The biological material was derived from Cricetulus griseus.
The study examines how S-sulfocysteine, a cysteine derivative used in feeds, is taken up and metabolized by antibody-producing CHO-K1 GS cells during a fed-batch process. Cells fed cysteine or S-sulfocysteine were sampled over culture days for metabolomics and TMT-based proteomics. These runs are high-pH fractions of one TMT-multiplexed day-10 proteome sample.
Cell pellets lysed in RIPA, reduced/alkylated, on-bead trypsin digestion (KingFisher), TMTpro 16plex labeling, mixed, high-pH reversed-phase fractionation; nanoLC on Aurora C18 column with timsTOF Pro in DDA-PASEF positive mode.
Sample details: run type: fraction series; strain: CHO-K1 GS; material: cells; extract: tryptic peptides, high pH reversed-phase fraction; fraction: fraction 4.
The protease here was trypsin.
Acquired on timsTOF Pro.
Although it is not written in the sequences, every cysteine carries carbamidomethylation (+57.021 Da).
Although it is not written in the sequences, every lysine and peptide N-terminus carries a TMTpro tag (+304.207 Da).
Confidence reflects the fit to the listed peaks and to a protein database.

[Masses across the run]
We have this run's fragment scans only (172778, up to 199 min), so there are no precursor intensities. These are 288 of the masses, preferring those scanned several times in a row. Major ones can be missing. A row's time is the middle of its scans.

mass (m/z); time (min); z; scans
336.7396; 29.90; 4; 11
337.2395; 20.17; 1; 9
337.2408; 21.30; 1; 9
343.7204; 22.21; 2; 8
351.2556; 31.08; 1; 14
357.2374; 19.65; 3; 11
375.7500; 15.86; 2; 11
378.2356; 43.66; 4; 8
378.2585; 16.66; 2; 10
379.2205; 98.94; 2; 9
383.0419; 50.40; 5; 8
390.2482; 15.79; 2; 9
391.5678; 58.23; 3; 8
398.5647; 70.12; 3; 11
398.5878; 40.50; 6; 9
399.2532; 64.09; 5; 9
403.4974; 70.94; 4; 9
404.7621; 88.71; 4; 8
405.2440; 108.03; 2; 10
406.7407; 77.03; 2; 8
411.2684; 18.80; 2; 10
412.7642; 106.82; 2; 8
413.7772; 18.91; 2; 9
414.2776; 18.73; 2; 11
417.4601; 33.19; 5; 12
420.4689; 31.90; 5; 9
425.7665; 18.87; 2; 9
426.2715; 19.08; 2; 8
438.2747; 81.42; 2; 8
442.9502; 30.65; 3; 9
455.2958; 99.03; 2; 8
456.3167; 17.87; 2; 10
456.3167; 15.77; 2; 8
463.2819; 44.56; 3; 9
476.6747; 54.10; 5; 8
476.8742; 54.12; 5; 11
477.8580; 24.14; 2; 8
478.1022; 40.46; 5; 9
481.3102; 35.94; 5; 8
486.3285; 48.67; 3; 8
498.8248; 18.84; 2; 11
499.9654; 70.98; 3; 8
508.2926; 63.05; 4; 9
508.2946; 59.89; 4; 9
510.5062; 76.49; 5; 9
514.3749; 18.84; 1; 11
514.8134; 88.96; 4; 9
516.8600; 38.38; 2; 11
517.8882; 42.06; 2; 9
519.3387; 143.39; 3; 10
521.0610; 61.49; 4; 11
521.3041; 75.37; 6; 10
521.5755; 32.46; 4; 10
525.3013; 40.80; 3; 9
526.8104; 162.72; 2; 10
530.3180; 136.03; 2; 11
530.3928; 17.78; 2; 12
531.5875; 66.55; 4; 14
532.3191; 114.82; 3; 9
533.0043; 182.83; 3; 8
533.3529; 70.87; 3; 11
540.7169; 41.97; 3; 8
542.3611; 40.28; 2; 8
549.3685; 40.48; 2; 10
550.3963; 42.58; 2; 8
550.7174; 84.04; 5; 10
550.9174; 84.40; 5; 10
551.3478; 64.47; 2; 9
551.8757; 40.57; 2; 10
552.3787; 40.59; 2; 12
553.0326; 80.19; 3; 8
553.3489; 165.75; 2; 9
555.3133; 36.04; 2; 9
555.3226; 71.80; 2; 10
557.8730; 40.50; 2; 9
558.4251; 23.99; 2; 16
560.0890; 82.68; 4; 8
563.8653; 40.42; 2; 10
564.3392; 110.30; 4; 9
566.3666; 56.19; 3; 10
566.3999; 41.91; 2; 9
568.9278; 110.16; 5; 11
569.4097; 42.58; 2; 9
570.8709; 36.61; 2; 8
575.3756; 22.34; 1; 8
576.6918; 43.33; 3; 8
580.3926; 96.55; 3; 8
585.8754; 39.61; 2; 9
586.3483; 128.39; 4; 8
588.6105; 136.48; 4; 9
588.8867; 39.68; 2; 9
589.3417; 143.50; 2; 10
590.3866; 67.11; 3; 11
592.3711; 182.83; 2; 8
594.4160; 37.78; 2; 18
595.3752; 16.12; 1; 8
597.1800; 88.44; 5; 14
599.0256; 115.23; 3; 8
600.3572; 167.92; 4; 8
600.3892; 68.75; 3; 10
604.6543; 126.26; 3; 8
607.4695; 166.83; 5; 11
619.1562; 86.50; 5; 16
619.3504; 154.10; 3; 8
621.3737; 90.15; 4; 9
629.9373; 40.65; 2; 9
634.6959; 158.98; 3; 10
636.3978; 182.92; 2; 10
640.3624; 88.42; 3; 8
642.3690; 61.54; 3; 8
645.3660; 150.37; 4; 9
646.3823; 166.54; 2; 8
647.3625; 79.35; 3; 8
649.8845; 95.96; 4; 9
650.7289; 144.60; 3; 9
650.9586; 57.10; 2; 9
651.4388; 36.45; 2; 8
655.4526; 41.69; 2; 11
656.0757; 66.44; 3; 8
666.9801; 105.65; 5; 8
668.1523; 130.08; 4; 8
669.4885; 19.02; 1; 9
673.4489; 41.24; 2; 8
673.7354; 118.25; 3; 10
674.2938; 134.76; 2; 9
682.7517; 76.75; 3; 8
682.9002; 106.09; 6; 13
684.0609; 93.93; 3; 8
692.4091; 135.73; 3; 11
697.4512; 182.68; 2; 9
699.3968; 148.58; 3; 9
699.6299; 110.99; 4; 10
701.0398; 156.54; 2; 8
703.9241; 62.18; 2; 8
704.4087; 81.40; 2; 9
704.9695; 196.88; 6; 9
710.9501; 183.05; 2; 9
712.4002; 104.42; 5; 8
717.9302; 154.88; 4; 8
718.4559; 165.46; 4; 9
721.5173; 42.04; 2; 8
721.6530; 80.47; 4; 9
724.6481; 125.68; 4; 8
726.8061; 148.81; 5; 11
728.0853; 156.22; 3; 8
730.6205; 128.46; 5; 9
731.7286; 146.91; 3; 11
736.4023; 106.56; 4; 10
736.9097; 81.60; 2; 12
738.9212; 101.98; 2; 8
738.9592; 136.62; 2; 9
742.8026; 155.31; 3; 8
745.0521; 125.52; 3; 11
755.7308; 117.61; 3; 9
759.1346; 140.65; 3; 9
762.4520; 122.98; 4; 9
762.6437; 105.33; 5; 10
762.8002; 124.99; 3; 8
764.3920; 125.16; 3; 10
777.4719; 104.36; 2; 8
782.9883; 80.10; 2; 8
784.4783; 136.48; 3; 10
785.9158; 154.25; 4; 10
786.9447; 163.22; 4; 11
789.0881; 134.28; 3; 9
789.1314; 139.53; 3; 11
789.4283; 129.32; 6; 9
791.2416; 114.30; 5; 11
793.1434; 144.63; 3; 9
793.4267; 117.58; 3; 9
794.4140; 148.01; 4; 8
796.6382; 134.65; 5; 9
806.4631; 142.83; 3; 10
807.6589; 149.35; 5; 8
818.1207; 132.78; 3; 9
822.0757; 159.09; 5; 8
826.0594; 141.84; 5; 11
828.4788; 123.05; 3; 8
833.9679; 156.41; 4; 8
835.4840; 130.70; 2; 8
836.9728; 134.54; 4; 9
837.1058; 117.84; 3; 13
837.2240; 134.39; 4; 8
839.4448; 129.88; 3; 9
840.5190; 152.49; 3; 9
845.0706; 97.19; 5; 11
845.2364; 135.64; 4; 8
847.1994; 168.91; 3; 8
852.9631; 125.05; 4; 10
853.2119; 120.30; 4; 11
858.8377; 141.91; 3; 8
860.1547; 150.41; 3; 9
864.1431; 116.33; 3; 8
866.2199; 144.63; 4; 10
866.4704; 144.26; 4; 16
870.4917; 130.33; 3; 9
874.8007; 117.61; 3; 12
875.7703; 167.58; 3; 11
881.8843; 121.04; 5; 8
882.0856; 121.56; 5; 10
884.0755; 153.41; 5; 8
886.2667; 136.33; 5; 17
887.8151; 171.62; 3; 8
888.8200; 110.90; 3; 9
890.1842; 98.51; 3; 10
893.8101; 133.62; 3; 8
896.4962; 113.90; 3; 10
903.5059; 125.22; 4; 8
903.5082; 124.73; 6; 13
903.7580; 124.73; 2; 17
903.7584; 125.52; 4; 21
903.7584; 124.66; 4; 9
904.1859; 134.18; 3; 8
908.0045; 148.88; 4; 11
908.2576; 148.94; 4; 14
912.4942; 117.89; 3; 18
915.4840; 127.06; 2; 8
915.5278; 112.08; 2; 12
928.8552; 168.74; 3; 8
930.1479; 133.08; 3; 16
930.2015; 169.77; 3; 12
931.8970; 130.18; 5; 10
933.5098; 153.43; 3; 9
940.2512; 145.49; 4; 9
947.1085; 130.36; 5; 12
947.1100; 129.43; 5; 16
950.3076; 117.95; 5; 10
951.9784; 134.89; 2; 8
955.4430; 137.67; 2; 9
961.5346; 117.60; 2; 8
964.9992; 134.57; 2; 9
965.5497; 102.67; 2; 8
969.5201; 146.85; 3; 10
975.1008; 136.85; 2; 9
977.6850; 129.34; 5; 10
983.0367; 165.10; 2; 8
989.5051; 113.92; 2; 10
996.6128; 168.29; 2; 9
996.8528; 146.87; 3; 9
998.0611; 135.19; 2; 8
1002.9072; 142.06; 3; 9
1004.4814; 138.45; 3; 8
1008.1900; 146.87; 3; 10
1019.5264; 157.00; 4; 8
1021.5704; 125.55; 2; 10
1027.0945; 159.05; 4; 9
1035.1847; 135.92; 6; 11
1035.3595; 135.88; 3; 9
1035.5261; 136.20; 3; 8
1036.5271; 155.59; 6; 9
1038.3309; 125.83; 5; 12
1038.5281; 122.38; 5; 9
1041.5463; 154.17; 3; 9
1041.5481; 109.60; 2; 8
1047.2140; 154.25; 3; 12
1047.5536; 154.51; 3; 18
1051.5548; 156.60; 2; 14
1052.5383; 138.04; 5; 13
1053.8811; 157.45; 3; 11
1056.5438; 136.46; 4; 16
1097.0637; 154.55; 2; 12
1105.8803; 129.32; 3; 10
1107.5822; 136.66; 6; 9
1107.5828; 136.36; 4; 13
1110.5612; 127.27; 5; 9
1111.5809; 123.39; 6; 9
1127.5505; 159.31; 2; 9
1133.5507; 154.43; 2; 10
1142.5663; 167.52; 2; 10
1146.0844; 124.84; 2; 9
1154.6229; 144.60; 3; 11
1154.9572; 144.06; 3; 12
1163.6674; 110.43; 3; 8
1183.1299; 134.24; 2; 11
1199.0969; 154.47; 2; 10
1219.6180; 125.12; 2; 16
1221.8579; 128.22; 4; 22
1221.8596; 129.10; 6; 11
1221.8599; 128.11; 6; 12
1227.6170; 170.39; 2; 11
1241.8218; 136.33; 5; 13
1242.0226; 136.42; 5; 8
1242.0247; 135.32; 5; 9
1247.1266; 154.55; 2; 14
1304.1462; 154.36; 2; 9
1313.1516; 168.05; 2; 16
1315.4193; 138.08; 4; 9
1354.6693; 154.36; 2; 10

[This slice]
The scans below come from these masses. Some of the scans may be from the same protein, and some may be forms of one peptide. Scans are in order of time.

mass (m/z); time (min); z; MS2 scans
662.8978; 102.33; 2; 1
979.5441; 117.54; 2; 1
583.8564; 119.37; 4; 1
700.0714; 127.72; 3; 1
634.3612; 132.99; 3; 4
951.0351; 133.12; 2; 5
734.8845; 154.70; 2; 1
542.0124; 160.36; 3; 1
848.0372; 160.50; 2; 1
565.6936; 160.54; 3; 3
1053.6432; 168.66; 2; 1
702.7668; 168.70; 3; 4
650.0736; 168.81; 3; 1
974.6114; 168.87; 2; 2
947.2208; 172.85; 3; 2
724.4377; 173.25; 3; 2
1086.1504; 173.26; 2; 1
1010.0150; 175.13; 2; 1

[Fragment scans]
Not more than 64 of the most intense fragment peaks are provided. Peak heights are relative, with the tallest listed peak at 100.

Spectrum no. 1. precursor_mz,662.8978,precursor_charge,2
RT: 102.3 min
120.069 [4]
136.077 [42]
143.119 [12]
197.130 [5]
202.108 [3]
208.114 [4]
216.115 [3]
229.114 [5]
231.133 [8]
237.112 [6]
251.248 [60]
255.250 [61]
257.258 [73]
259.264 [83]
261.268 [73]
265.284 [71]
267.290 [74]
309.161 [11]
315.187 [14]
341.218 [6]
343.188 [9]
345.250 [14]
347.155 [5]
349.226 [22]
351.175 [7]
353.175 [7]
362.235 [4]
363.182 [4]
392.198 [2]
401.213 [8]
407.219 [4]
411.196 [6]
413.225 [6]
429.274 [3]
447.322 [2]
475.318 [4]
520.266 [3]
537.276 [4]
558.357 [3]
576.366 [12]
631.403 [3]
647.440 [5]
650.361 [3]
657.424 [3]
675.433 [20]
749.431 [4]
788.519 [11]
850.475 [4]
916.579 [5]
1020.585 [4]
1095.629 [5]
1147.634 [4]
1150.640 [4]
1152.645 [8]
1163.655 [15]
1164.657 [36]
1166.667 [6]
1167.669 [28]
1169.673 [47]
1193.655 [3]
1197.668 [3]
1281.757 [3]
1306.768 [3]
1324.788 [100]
Sequences that fit:
1. GLTVLQAYR | 90%
From: Farnesyl pyrophosphate synthase (Fdps, A0A9J7HAE3)
What each peak is:
Y immonium 136.077
b_1 362.235
a_2 447.322
b_2 475.318
y_4 537.276
b_3-18 558.357
b_3 576.366
a_4 647.440
y_5 650.361
b_4-18 657.424
b_4 675.433
y_6 749.431
b_5 788.519
y_7 850.475
b_6 916.579
precursor 1324.788

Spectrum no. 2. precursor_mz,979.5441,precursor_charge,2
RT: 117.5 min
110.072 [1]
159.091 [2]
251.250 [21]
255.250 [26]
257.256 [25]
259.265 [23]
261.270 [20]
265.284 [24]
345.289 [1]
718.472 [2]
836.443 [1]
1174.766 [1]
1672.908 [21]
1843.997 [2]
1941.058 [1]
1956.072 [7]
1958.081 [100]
Sequences that fit:
1. GQICWYQKPGI | 60%
From: Farnesyl pyrophosphate synthase (Fdps, A0A9J7HAE3), if the peptide is right
What each peak is:
W immonium 159.091
y_4 718.472
b_8 1672.908
precursor 1958.081

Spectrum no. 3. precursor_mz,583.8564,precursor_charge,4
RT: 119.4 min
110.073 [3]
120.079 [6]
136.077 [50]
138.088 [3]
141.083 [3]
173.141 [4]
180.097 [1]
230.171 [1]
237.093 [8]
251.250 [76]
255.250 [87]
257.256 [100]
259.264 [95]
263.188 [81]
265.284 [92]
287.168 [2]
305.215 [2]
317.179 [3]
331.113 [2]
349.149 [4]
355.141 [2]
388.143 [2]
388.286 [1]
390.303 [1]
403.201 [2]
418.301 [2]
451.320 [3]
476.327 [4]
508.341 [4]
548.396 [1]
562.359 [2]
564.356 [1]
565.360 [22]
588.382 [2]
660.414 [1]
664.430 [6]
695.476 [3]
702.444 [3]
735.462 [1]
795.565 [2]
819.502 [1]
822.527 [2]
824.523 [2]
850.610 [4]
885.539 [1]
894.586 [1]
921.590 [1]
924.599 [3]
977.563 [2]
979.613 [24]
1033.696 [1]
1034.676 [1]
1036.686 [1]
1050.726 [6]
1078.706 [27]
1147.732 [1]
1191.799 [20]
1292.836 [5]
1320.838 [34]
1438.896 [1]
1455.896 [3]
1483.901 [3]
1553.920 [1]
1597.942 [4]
Sequences that fit:
1. LKEVLEYNAVGGK | 99%
From: Farnesyl pyrophosphate synthase (Fdps, A0A9J7HAE3)
What each peak is:
Y immonium 136.077
whole tag 305.215
YNA internal 349.149
a_1 390.303
b_1 418.301
y_1 451.320
y_2 508.341
y_3 565.360
y_4 664.430
y_5 735.462
b_2 850.610
b_4 1078.706
b_5 1191.799
a_6 1292.836
b_6 1320.838
b_7 1483.901
b_8 1597.942

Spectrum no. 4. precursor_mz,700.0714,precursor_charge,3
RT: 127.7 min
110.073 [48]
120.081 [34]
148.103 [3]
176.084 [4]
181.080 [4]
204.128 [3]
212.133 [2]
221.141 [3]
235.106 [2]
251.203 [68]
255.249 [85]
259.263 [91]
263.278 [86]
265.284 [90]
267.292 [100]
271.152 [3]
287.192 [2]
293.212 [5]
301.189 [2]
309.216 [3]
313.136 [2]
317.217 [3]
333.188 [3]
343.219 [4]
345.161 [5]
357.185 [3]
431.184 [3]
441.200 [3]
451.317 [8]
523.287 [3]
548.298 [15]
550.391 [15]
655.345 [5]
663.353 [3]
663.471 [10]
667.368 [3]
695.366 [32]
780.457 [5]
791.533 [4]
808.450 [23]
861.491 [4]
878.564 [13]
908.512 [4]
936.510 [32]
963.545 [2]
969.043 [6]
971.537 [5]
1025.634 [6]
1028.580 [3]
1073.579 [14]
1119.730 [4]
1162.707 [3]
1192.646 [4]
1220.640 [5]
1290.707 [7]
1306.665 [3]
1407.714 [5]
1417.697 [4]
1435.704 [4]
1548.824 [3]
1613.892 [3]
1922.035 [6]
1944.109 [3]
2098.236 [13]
Sequences that fit:
1. QDFIQHFSQIVK | 99%
From: Farnesyl pyrophosphate synthase (Fdps, A0A9J7HAE3)
What each peak is:
H immonium 110.073
F immonium 120.081
y_1 451.317
b_2 548.298
y_2 550.391
y_3 663.471
a_3 667.368
b_3 695.366
a_4 780.457
y_4 791.533
b_4 808.450
y_5 878.564
a_5 908.512
b_5 936.510
y_6 1025.634
b_6 1073.579
y_7 1162.707
a_7 1192.646
b_7 1220.640
b_9-18 1417.697
b_9 1435.704
b_10 1548.824

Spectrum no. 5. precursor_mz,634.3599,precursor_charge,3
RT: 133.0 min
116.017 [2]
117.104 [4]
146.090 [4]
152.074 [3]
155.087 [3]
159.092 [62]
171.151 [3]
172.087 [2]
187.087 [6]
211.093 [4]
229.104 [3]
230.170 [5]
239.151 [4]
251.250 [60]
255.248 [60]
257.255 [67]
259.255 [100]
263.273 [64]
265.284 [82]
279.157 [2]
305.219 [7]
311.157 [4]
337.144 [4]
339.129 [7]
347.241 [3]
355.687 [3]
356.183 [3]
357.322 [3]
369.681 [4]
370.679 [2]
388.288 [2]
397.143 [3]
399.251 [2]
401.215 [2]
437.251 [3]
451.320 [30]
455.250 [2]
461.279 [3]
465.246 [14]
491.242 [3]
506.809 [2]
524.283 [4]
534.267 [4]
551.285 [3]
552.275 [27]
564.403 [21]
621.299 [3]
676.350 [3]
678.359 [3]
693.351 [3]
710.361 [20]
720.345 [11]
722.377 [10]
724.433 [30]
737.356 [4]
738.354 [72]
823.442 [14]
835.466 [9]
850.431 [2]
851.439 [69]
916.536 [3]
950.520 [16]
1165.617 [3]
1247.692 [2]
Sequences that fit:
1. CSWLVVQCLK | 99%
From: Farnesyl pyrophosphate synthase (Fdps, A0A9J7HAE3)
What each peak is:
W immonium 159.092
a_1 437.251
y_1 451.320
b_1 465.246
a_2 524.283
b_2-18 534.267
b_2 552.275
y_2 564.403
a_3 710.361
b_3-18 720.345
y_3 724.433
b_3 738.354
a_4 823.442
y_4-17 835.466
b_4 851.439

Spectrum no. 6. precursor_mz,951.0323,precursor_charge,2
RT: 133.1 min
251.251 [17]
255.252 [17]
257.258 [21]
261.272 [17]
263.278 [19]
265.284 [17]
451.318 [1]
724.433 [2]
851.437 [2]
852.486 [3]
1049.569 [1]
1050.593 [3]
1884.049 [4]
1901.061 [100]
The same neutral mass as scan 5, at another charge and at about the same time. Recurring here: that scan's b_4, y_1 and y_3.
Sequences that fit:
1. CSWLVVQCLK | 90%
From: Farnesyl pyrophosphate synthase (Fdps, A0A9J7HAE3)
What each peak is:
y_1 451.318
y_3 724.433
b_4 851.437
y_4 852.486
b_6 1049.569
precursor 1901.061

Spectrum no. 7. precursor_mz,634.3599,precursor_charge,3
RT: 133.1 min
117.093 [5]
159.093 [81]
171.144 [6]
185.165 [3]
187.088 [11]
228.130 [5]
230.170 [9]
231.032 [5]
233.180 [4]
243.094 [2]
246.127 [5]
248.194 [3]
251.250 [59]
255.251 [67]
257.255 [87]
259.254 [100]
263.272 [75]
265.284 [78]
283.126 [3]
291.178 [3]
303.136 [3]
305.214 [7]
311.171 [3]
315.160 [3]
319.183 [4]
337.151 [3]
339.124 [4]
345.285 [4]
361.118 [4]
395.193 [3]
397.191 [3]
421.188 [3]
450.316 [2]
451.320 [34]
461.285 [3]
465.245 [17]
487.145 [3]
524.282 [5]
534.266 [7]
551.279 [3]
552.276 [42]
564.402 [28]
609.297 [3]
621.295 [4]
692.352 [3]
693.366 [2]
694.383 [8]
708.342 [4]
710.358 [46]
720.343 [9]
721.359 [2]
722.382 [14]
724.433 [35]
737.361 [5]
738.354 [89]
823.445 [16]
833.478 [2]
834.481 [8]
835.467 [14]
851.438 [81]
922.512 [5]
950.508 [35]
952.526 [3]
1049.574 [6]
Same precursor as scan 5 and at about the same time. The peaks in common include that scan's b_1, b_2, b_3, b_4, y_1, y_2 and y_3.
Sequences that fit:
1. CSWLVVQCLK | 99%
From: Farnesyl pyrophosphate synthase (Fdps, A0A9J7HAE3)
What each peak is:
W immonium 159.093
whole tag 305.214
y_1 451.320
b_1 465.245
a_2 524.282
b_2-18 534.266
b_2 552.276
y_2 564.402
a_3 710.358
b_3-18 720.343
y_3 724.433
b_3 738.354
a_4 823.445
y_4-18 834.481
y_4-17 835.467
b_4 851.438
a_5 922.512
b_5 950.508
b_6 1049.574

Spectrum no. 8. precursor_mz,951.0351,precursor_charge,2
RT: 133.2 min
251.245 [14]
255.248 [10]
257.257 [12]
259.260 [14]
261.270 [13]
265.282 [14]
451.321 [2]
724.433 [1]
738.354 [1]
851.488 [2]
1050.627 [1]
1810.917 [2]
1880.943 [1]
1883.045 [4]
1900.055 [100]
Same neutral mass as scan 5, in a different charge state and at about the same time. Recurring here: scan 5's b_3, y_1 and y_3.
Sequences that fit:
1. CSWLVVQCLK | 90%
From: Farnesyl pyrophosphate synthase (Fdps, A0A9J7HAE3)
What each peak is:
y_1 451.321
y_3 724.433
b_3 738.354
y_6 1050.627

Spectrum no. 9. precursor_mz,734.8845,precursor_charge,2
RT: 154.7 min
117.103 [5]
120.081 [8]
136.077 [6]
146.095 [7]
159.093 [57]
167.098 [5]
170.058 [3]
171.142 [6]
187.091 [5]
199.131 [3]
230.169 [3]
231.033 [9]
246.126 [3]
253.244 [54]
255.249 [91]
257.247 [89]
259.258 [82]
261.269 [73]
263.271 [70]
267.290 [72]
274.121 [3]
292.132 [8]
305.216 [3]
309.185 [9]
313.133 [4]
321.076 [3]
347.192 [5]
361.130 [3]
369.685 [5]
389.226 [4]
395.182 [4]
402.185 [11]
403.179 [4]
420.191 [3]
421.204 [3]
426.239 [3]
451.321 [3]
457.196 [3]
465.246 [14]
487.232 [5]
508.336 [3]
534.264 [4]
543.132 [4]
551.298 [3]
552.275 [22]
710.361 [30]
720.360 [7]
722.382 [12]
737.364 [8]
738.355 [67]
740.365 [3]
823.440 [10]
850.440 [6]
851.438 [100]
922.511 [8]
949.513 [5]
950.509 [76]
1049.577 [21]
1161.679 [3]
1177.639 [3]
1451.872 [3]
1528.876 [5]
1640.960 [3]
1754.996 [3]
Compared with scan 6, this peptide measures about 432.30 Da lighter. The peaks in common include that scan's b_4 and b_6. Shifted by that mass: scan 6's y_3 to 292.132 (y_2 here), y_4 to 420.191 (y_3 here).
Sequences that fit:
1. CSWLVVQCL | 99%
From: Farnesyl pyrophosphate synthase (Fdps, A0A9J7HAE3)
What each peak is:
W immonium 159.093
y_2-18 274.121
y_2 292.132
whole tag 305.216
y_3 420.191
b_1 465.246
VVQC internal 487.232
b_2-18 534.264
b_2 552.275
a_3 710.361
b_3 738.355
a_4 823.440
b_4 851.438
a_5 922.511
b_5 950.509
b_6 1049.577
b_7 1177.639

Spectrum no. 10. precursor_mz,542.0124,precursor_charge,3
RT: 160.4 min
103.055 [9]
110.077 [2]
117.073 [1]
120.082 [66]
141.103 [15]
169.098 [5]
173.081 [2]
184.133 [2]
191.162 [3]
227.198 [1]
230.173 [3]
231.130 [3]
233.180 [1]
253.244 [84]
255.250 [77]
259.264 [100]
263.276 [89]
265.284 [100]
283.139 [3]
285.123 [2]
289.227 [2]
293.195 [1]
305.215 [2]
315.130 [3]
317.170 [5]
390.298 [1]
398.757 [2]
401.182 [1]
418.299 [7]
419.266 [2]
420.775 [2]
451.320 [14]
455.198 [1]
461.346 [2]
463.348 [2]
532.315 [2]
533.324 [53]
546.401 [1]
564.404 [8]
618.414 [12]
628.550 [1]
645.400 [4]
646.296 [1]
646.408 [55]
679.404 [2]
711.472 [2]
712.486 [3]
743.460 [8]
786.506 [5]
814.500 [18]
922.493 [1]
Sequences that fit:
1. LDLPAVFLK | 99%
From: Farnesyl pyrophosphate synthase (Fdps, A0A9J7HAE3)
What each peak is:
F immonium 120.082
whole tag 305.215
b_1 418.299
y_1 451.320
b_2 533.324
y_2 564.404
a_3 618.414
b_3 646.408
y_3 711.472
b_4 743.460
a_5 786.506
b_5 814.500

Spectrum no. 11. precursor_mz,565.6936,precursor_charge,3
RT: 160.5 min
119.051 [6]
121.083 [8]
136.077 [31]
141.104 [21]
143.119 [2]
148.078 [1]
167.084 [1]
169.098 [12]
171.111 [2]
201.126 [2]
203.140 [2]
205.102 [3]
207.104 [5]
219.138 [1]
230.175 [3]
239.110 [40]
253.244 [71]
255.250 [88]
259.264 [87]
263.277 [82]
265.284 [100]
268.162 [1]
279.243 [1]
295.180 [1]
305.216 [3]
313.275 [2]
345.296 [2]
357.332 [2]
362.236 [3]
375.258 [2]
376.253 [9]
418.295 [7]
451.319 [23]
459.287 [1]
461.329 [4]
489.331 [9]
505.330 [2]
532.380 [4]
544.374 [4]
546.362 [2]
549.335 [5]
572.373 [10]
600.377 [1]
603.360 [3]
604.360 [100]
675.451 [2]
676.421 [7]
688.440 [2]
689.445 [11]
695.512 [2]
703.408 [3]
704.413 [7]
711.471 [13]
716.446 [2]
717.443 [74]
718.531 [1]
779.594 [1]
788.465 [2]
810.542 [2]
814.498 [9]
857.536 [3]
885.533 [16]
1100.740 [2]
Compared with scan 10, the neutral mass is about 71.04 Da heavier. Recurring here: that scan's y_1 and y_3. Moved by the same mass: that scan's b_1 to 489.331 (b_2 here), b_2 to 604.360 (b_3 here), b_3 to 717.443 (b_4 here), b_4 to 814.498 (b_5 here), b_5 to 885.533 (b_6 here).
Sequences that fit:
1. ALDLPAVFLK | 99%
From: Farnesyl pyrophosphate synthase (Fdps, A0A9J7HAE3)
What each peak is:
whole tag 305.216
b_1 376.253
y_1 451.319
b_2 489.331
y_7^2+ 546.362
b_3 604.360
y_3 711.471
b_4 717.443
y_4 810.542
b_5 814.498
a_6 857.536
b_6 885.533

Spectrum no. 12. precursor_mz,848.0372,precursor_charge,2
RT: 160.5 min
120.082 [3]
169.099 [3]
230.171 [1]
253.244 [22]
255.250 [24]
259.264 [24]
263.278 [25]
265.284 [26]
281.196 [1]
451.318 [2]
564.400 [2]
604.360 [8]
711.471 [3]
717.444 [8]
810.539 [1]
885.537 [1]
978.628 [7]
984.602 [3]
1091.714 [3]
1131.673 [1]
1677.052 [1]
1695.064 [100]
Same neutral mass as scan 11, in a different charge state and at about the same time. Recurring here: that scan's b_3, b_4, b_6, y_1, y_3 and y_4.
Sequences that fit:
1. ALDLPAVFLK | 99%
From: Farnesyl pyrophosphate synthase (Fdps, A0A9J7HAE3)
What each peak is:
F immonium 120.082
y_1 451.318
y_2 564.400
b_3 604.360
y_3 711.471
b_4 717.444
y_4 810.539
b_6 885.537
y_6 978.628
b_7 984.602
y_7 1091.714
b_8 1131.673
precursor 1695.064

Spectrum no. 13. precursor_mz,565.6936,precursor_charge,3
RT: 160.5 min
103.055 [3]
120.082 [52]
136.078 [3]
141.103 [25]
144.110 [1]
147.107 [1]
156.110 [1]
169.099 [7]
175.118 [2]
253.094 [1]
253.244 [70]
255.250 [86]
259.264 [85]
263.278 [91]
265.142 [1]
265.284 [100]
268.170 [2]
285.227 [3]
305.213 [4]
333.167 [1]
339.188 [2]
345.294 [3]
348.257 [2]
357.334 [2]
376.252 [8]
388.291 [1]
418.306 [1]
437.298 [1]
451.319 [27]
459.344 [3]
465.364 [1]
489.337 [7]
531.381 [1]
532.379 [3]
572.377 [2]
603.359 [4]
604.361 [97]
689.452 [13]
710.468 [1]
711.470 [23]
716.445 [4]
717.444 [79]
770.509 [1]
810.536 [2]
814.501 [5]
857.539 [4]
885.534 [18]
Same precursor as scan 11 and at about the same time. Recurring here: that scan's b_2, b_3, b_4, b_5, b_6, y_1, y_3 and y_4.
Sequences that fit:
1. ALDLPAVFLK | 99%
From: Farnesyl pyrophosphate synthase (Fdps, A0A9J7HAE3)
What each peak is:
F immonium 120.082
whole tag 305.213
a_1 348.257
b_1 376.252
y_1 451.319
b_2 489.337
b_3 604.361
a_4 689.452
y_3 711.470
b_4 717.444
y_4 810.536
b_5 814.501
a_6 857.539
b_6 885.534

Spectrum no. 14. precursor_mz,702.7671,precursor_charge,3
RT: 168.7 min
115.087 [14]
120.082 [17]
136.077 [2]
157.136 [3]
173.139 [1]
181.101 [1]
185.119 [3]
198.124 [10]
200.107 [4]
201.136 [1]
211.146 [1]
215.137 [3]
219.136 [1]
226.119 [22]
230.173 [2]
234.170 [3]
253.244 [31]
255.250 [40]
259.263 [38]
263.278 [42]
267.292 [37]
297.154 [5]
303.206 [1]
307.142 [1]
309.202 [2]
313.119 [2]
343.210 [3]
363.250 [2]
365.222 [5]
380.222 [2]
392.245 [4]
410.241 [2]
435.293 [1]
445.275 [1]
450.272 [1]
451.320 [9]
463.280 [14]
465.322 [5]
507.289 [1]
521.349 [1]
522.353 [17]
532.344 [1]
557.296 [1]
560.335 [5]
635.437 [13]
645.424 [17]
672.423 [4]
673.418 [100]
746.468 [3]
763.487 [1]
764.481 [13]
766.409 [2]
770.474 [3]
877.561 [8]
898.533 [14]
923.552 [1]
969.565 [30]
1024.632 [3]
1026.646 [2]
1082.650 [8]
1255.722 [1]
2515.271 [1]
Sequences that fit:
1. SAPLPQAIFLELAK | 99%
From: Farnesyl pyrophosphate synthase (Fdps, A0A9J7HAE3)
What each peak is:
F immonium 120.082
PQ-28 internal 198.124
PQ internal 226.119
PQA internal 297.154
b_1 392.245
LPQA internal 410.241
a_2 435.293
b_2-18 445.275
y_1 451.320
b_2 463.280
PLPQA internal 507.289
y_2 522.353
a_3 532.344
b_3 560.335
y_3 635.437
a_4 645.424
b_4 673.418
y_4-18 746.468
y_4 764.481
b_5 770.474
y_5 877.561
b_6 898.533
b_7 969.565
y_6 1024.632
b_8 1082.650

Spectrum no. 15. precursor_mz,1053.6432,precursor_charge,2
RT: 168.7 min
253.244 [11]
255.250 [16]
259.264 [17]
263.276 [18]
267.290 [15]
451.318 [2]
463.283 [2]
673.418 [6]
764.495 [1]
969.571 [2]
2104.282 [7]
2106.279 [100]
The same neutral mass as scan 14, at another charge and at about the same time. Shared peaks include scan 14's b_2, b_4, b_7, y_1 and y_4.
Sequences that fit:
1. SAPLPQAIFLELAK | 90%
From: Farnesyl pyrophosphate synthase (Fdps, A0A9J7HAE3)
What each peak is:
y_1 451.318
b_2 463.283
b_4 673.418
y_4 764.495
b_7 969.571
precursor 2106.279

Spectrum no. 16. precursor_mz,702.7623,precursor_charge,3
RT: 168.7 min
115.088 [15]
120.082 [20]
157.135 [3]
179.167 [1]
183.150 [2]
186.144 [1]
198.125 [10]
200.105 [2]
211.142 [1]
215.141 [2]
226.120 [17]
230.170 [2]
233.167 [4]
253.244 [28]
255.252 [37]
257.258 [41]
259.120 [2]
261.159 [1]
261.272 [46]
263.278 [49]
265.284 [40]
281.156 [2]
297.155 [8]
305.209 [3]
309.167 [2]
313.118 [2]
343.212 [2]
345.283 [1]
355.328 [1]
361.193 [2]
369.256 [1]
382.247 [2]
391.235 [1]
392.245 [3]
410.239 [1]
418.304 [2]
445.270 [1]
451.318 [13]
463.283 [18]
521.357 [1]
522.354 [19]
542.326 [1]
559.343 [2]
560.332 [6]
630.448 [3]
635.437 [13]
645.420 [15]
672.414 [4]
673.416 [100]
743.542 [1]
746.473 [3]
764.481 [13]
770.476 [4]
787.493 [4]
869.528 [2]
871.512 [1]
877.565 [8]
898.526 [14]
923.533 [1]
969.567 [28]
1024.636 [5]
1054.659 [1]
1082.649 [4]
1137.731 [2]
The same neutral mass as scan 15, at another charge and at about the same time. The peaks in common include scan 15's b_2, b_4, b_7, y_1 and y_4.
Sequences that fit:
1. SAPLPQAIFLELAK | 99%
From: Farnesyl pyrophosphate synthase (Fdps, A0A9J7HAE3)
What each peak is:
F immonium 120.082
PL-28 internal 183.150
PQ-28 internal 198.125
PL internal 211.142
PQ internal 226.120
IF internal 261.159
PQA internal 297.155
b_1 392.245
LPQA internal 410.239
b_2-18 445.270
y_1 451.318
b_2 463.283
y_2 522.354
b_3-18 542.326
b_3 560.332
y_3 635.437
a_4 645.420
b_4 673.416
y_4-18 746.473
y_4 764.481
b_5 770.476
y_5 877.565
b_6 898.526
b_7 969.567
y_6 1024.636
a_8 1054.659
b_8 1082.649
y_7 1137.731

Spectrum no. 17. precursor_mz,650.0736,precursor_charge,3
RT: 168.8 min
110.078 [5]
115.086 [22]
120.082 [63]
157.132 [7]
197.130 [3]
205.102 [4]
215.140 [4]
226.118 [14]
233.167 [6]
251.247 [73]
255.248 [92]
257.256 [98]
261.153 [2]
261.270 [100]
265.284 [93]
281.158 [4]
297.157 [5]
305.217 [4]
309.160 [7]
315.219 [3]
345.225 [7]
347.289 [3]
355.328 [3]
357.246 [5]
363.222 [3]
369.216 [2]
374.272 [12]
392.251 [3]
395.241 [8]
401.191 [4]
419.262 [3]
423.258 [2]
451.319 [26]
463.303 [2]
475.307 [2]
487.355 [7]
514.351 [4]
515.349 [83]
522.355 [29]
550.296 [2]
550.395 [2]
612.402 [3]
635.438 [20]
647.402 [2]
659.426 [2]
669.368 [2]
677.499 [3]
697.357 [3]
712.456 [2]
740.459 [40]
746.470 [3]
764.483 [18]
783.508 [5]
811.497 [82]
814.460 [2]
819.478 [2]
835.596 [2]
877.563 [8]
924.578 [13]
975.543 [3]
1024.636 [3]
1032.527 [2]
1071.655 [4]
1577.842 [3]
Relative to scan 16, the neutral mass is about 158.07 Da lighter. The peaks in common include scan 16's y_1, y_2, y_3, y_4, y_5 and y_6. Shifted by that mass: that scan's b_4 to 515.349 (b_2 here), b_5 to 612.402 (b_3 here), b_6 to 740.459 (b_4 here), b_7 to 811.497 (b_5 here), b_8 to 924.578 (b_6 here).
Sequences that fit:
1. PLPQAIFLELAK | 99%
From: Farnesyl pyrophosphate synthase (Fdps, A0A9J7HAE3)
What each peak is:
F immonium 120.082
PQA internal 297.157
a_1 374.272
y_1 451.319
a_2 487.355
b_2 515.349
y_2 522.355
b_3 612.402
y_3 635.438
b_4 740.459
y_4-18 746.470
y_4 764.483
b_5 811.497
y_5 877.563
b_6 924.578
y_6 1024.636
b_7 1071.655

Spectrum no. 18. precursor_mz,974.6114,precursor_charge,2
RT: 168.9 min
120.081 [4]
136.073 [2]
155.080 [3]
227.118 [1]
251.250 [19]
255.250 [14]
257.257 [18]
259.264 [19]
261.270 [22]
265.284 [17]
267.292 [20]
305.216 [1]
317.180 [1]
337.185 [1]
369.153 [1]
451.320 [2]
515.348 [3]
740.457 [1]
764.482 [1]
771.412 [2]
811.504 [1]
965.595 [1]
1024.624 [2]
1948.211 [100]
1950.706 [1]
The same neutral mass as scan 17, in a different charge state and at about the same time. Recurring here: that scan's b_2, b_4, b_5, y_1, y_4 and y_6.
Sequences that fit:
1. PLPQAIFLELAK | 90%
From: Farnesyl pyrophosphate synthase (Fdps, A0A9J7HAE3)
What each peak is:
F immonium 120.081
y_1 451.320
b_2 515.348
b_4 740.457
y_4 764.482
b_5 811.504
precursor-18^2+ 965.595
y_6 1024.624
precursor 1948.211

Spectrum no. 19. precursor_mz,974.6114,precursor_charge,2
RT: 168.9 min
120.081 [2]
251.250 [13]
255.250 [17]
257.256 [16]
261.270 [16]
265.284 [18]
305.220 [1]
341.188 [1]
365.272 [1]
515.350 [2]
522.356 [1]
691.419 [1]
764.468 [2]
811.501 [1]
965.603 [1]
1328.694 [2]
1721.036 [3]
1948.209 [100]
Same neutral mass as scan 17, in a different charge state and at about the same time. Recurring here: that scan's b_2, b_5 and y_2.
Sequences that fit:
1. PLPQAIFLELAK | 80%
From: Farnesyl pyrophosphate synthase (Fdps, A0A9J7HAE3), if the peptide is right
What each peak is:
F immonium 120.081
b_2 515.350
y_2 522.356
b_5 811.501
precursor-18^2+ 965.603
precursor 1948.209

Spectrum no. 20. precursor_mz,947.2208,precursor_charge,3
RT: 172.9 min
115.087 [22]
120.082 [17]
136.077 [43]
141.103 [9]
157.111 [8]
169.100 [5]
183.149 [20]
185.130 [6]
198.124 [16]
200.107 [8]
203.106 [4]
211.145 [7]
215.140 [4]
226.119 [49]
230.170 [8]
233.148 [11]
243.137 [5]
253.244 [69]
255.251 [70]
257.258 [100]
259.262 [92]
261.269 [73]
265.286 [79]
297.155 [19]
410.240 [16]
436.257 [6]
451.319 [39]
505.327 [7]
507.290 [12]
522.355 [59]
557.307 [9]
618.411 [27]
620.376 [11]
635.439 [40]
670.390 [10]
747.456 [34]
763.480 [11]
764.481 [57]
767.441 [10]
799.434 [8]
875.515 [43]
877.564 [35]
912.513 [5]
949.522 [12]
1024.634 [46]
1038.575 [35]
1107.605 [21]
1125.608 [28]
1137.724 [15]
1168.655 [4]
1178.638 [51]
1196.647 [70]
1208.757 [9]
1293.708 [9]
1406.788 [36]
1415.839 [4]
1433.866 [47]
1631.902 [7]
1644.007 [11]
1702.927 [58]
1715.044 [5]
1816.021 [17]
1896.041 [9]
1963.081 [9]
Against scan 14, the neutral mass is about 733.36 Da heavier. Recurring here: that scan's y_1, y_2, y_3, y_4, y_5 and y_6. Shifted by that mass: scan 14's b_1 to 1125.608 (b_7 here), b_2 to 1196.647 (b_8 here), b_3 to 1293.708 (b_9 here), b_4 to 1406.788 (b_10 here), b_6 to 1631.902 (b_12 here).
Sequences that fit:
1. SLIEQYSAPLPQAIFLELAK | 99%
From: Farnesyl pyrophosphate synthase (Fdps, A0A9J7HAE3)
What each peak is:
F immonium 120.082
Y immonium 136.077
PL-28 internal 183.149
AI internal 185.130
PQ-28 internal 198.124
PL internal 211.145
PQ internal 226.119
PQA internal 297.155
LPQA internal 410.240
PLPQ internal 436.257
y_1 451.319
b_2 505.327
PLPQA internal 507.290
y_2 522.355
PQAIF internal 557.307
b_3 618.411
PLPQAI internal 620.376
y_3 635.439
PQAIFL internal 670.390
b_4 747.456
y_4 764.481
b_5 875.515
y_5 877.564
y_6 1024.634
b_6 1038.575
b_7-18 1107.605
b_7 1125.608
y_7 1137.724
a_8 1168.655
b_8-18 1178.638
b_8 1196.647
y_8 1208.757
b_9 1293.708
b_10 1406.788
y_10-18 1415.839
y_10 1433.866
b_12 1631.902
y_12 1644.007
b_13 1702.927
y_13 1715.044
b_14 1816.021
b_15 1963.081

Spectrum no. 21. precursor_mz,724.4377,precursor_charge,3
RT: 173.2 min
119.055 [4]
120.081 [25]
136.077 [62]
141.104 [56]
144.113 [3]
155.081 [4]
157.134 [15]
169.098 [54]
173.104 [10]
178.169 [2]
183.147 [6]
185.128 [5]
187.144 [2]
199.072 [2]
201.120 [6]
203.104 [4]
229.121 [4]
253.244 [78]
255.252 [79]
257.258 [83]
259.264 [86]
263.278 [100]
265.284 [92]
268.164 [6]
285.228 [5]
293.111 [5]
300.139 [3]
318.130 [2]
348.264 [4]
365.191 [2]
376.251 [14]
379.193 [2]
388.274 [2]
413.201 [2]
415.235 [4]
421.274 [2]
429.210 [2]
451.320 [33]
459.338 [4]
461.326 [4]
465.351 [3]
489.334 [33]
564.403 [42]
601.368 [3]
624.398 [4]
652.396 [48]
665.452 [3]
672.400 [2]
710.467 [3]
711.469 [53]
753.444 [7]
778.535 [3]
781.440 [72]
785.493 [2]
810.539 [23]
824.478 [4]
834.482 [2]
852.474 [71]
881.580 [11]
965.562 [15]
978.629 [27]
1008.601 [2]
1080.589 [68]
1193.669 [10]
Compared with scan 12, this peptide measures about 476.23 Da heavier. Shared peaks include scan 12's y_1, y_2, y_3, y_4 and y_6. Shifted by that mass: scan 12's b_3 to 1080.589 (b_7 here), b_4 to 1193.669 (b_8 here).
Sequences that fit:
1. ALYEALDLPAVFLK | 99%
From: Farnesyl pyrophosphate synthase (Fdps, A0A9J7HAE3)
What each peak is:
F immonium 120.081
Y immonium 136.077
AL-28 internal 157.134
PA internal 169.098
AL internal 185.128
PAV internal 268.164
YE internal 293.111
b_1 376.251
PAVF internal 415.235
y_1 451.320
b_2 489.334
y_2 564.403
a_3 624.398
b_3 652.396
y_3 711.469
a_4 753.444
b_4 781.440
y_4 810.539
a_5 824.478
b_5 852.474
y_5 881.580
b_6 965.562
y_6 978.629
b_7 1080.589
b_8 1193.669

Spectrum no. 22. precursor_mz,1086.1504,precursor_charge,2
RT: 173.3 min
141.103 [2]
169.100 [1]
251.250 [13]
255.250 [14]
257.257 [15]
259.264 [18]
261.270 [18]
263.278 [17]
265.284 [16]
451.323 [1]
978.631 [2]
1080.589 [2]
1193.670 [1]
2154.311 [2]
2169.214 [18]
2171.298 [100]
Same neutral mass as scan 21, at another charge and at about the same time. Shared peaks include that scan's b_7, b_8, y_1 and y_6.
Sequences that fit:
1. ALYEALDLPAVFLK | 60%
From: Farnesyl pyrophosphate synthase (Fdps, A0A9J7HAE3), if the peptide is right
What each peak is:
y_1 451.323
y_6 978.631
b_7 1080.589
b_8 1193.670
precursor 2171.298

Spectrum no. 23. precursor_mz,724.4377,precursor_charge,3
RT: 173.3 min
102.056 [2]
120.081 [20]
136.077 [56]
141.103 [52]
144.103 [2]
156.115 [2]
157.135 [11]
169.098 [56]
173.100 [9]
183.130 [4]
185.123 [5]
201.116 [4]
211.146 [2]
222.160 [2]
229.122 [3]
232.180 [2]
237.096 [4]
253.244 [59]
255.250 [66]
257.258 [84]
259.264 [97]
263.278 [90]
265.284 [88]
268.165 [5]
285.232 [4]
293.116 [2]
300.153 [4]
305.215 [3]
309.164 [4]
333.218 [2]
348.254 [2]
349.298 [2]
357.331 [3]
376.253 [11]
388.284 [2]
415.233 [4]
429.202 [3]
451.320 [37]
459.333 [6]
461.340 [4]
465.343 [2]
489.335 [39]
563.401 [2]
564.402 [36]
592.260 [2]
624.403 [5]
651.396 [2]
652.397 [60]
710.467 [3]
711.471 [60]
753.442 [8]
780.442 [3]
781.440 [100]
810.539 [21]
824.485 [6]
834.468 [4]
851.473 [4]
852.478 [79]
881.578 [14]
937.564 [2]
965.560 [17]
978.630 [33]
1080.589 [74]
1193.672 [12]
Same precursor as scan 21 and at about the same time. Shared peaks include that scan's b_7, b_8, y_1, y_2, y_3, y_4, y_5 and y_6.
Sequences that fit:
1. ALYEALDLPAVFLK | 99%
From: Farnesyl pyrophosphate synthase (Fdps, A0A9J7HAE3)
What each peak is:
E immonium 102.056
F immonium 120.081
Y immonium 136.077
PA-28 internal 141.103
PA internal 169.098
LP internal 211.146
PAV internal 268.165
ALD internal 300.153
whole tag 305.215
a_1 348.254
b_1 376.253
PAVF internal 415.233
y_1 451.320
a_2 461.340
b_2 489.335
y_2 564.402
a_3 624.403
b_3 652.397
y_3 711.471
a_4 753.442
b_4 781.440
y_4 810.539
a_5 824.485
b_5-18 834.468
b_5 852.478
y_5 881.578
a_6 937.564
b_6 965.560
y_6 978.630
b_7 1080.589
b_8 1193.672

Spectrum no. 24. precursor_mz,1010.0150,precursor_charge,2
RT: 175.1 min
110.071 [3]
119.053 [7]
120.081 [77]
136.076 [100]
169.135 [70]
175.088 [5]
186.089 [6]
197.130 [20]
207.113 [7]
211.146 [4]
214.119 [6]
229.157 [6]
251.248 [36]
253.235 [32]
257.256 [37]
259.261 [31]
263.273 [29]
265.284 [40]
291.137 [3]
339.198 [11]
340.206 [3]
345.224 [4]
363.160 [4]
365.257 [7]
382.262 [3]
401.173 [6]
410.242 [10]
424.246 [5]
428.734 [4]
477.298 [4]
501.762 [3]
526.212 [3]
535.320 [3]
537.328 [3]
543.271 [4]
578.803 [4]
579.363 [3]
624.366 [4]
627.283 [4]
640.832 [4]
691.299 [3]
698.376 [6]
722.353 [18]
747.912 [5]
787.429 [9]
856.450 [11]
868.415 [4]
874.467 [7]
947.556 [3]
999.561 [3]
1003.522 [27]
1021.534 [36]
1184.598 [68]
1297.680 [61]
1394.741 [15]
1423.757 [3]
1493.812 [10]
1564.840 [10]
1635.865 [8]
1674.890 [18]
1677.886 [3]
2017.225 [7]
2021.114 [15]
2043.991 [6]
Sequences that fit:
1. TAFYSFYLPVAAAMY | 99%
From: Farnesyl pyrophosphate synthase (Fdps, A0A9J7HAE3)
What each peak is:
F immonium 120.081
Y immonium 136.076
PV-28 internal 169.135
PV internal 197.130
LP internal 211.146
AAA internal 214.119
PVAAA internal 410.242
b_2 477.298
b_3 624.366
y_7 722.353
b_4 787.429
b_5-18 856.450
b_5 874.467
b_6-18 1003.522
b_6 1021.534
b_7 1184.598
b_8 1297.680
b_9 1394.741
b_10 1493.812
b_11 1564.840
b_12 1635.865

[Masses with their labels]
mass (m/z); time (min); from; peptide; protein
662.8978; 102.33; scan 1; GLTVLQAYR; Fdps
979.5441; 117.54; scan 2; GQICWYQKPGI (uncertain); Fdps, if the peptide is right
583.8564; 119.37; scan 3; LKEVLEYNAVGGK; Fdps
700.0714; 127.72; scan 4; QDFIQHFSQIVK; Fdps
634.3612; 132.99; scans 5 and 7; CSWLVVQCLK; Fdps
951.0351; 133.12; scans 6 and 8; CSWLVVQCLK; Fdps
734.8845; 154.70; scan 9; CSWLVVQCL; Fdps
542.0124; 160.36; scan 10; LDLPAVFLK; Fdps
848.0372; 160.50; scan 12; ALDLPAVFLK; Fdps
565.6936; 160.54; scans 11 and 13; ALDLPAVFLK; Fdps
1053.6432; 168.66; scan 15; SAPLPQAIFLELAK; Fdps
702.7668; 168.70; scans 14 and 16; SAPLPQAIFLELAK; Fdps
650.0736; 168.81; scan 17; PLPQAIFLELAK; Fdps
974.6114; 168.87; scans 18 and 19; PLPQAIFLELAK; Fdps
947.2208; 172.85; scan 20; SLIEQYSAPLPQAIFLELAK; Fdps
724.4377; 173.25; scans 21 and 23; ALYEALDLPAVFLK; Fdps
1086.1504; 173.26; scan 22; ALYEALDLPAVFLK (uncertain); Fdps, if the peptide is right
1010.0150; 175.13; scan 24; TAFYSFYLPVAAAMY; Fdps

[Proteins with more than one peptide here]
- Scans 1, 3, 4, 5, 6, 7, 8, 9, 10, 11, 12, 13, 14, 15, 16, 17, 18, 20, 21, 23 and 24: 12 peptides of Farnesyl pyrophosphate synthase (Fdps, A0A9J7HAE3). These scans cover residues 82-93, 112-124, 128-136, 268-282, 334-343, 370-383 and 394-413 of its 420 residues. Scans 2, 19 and 22 may belong here too.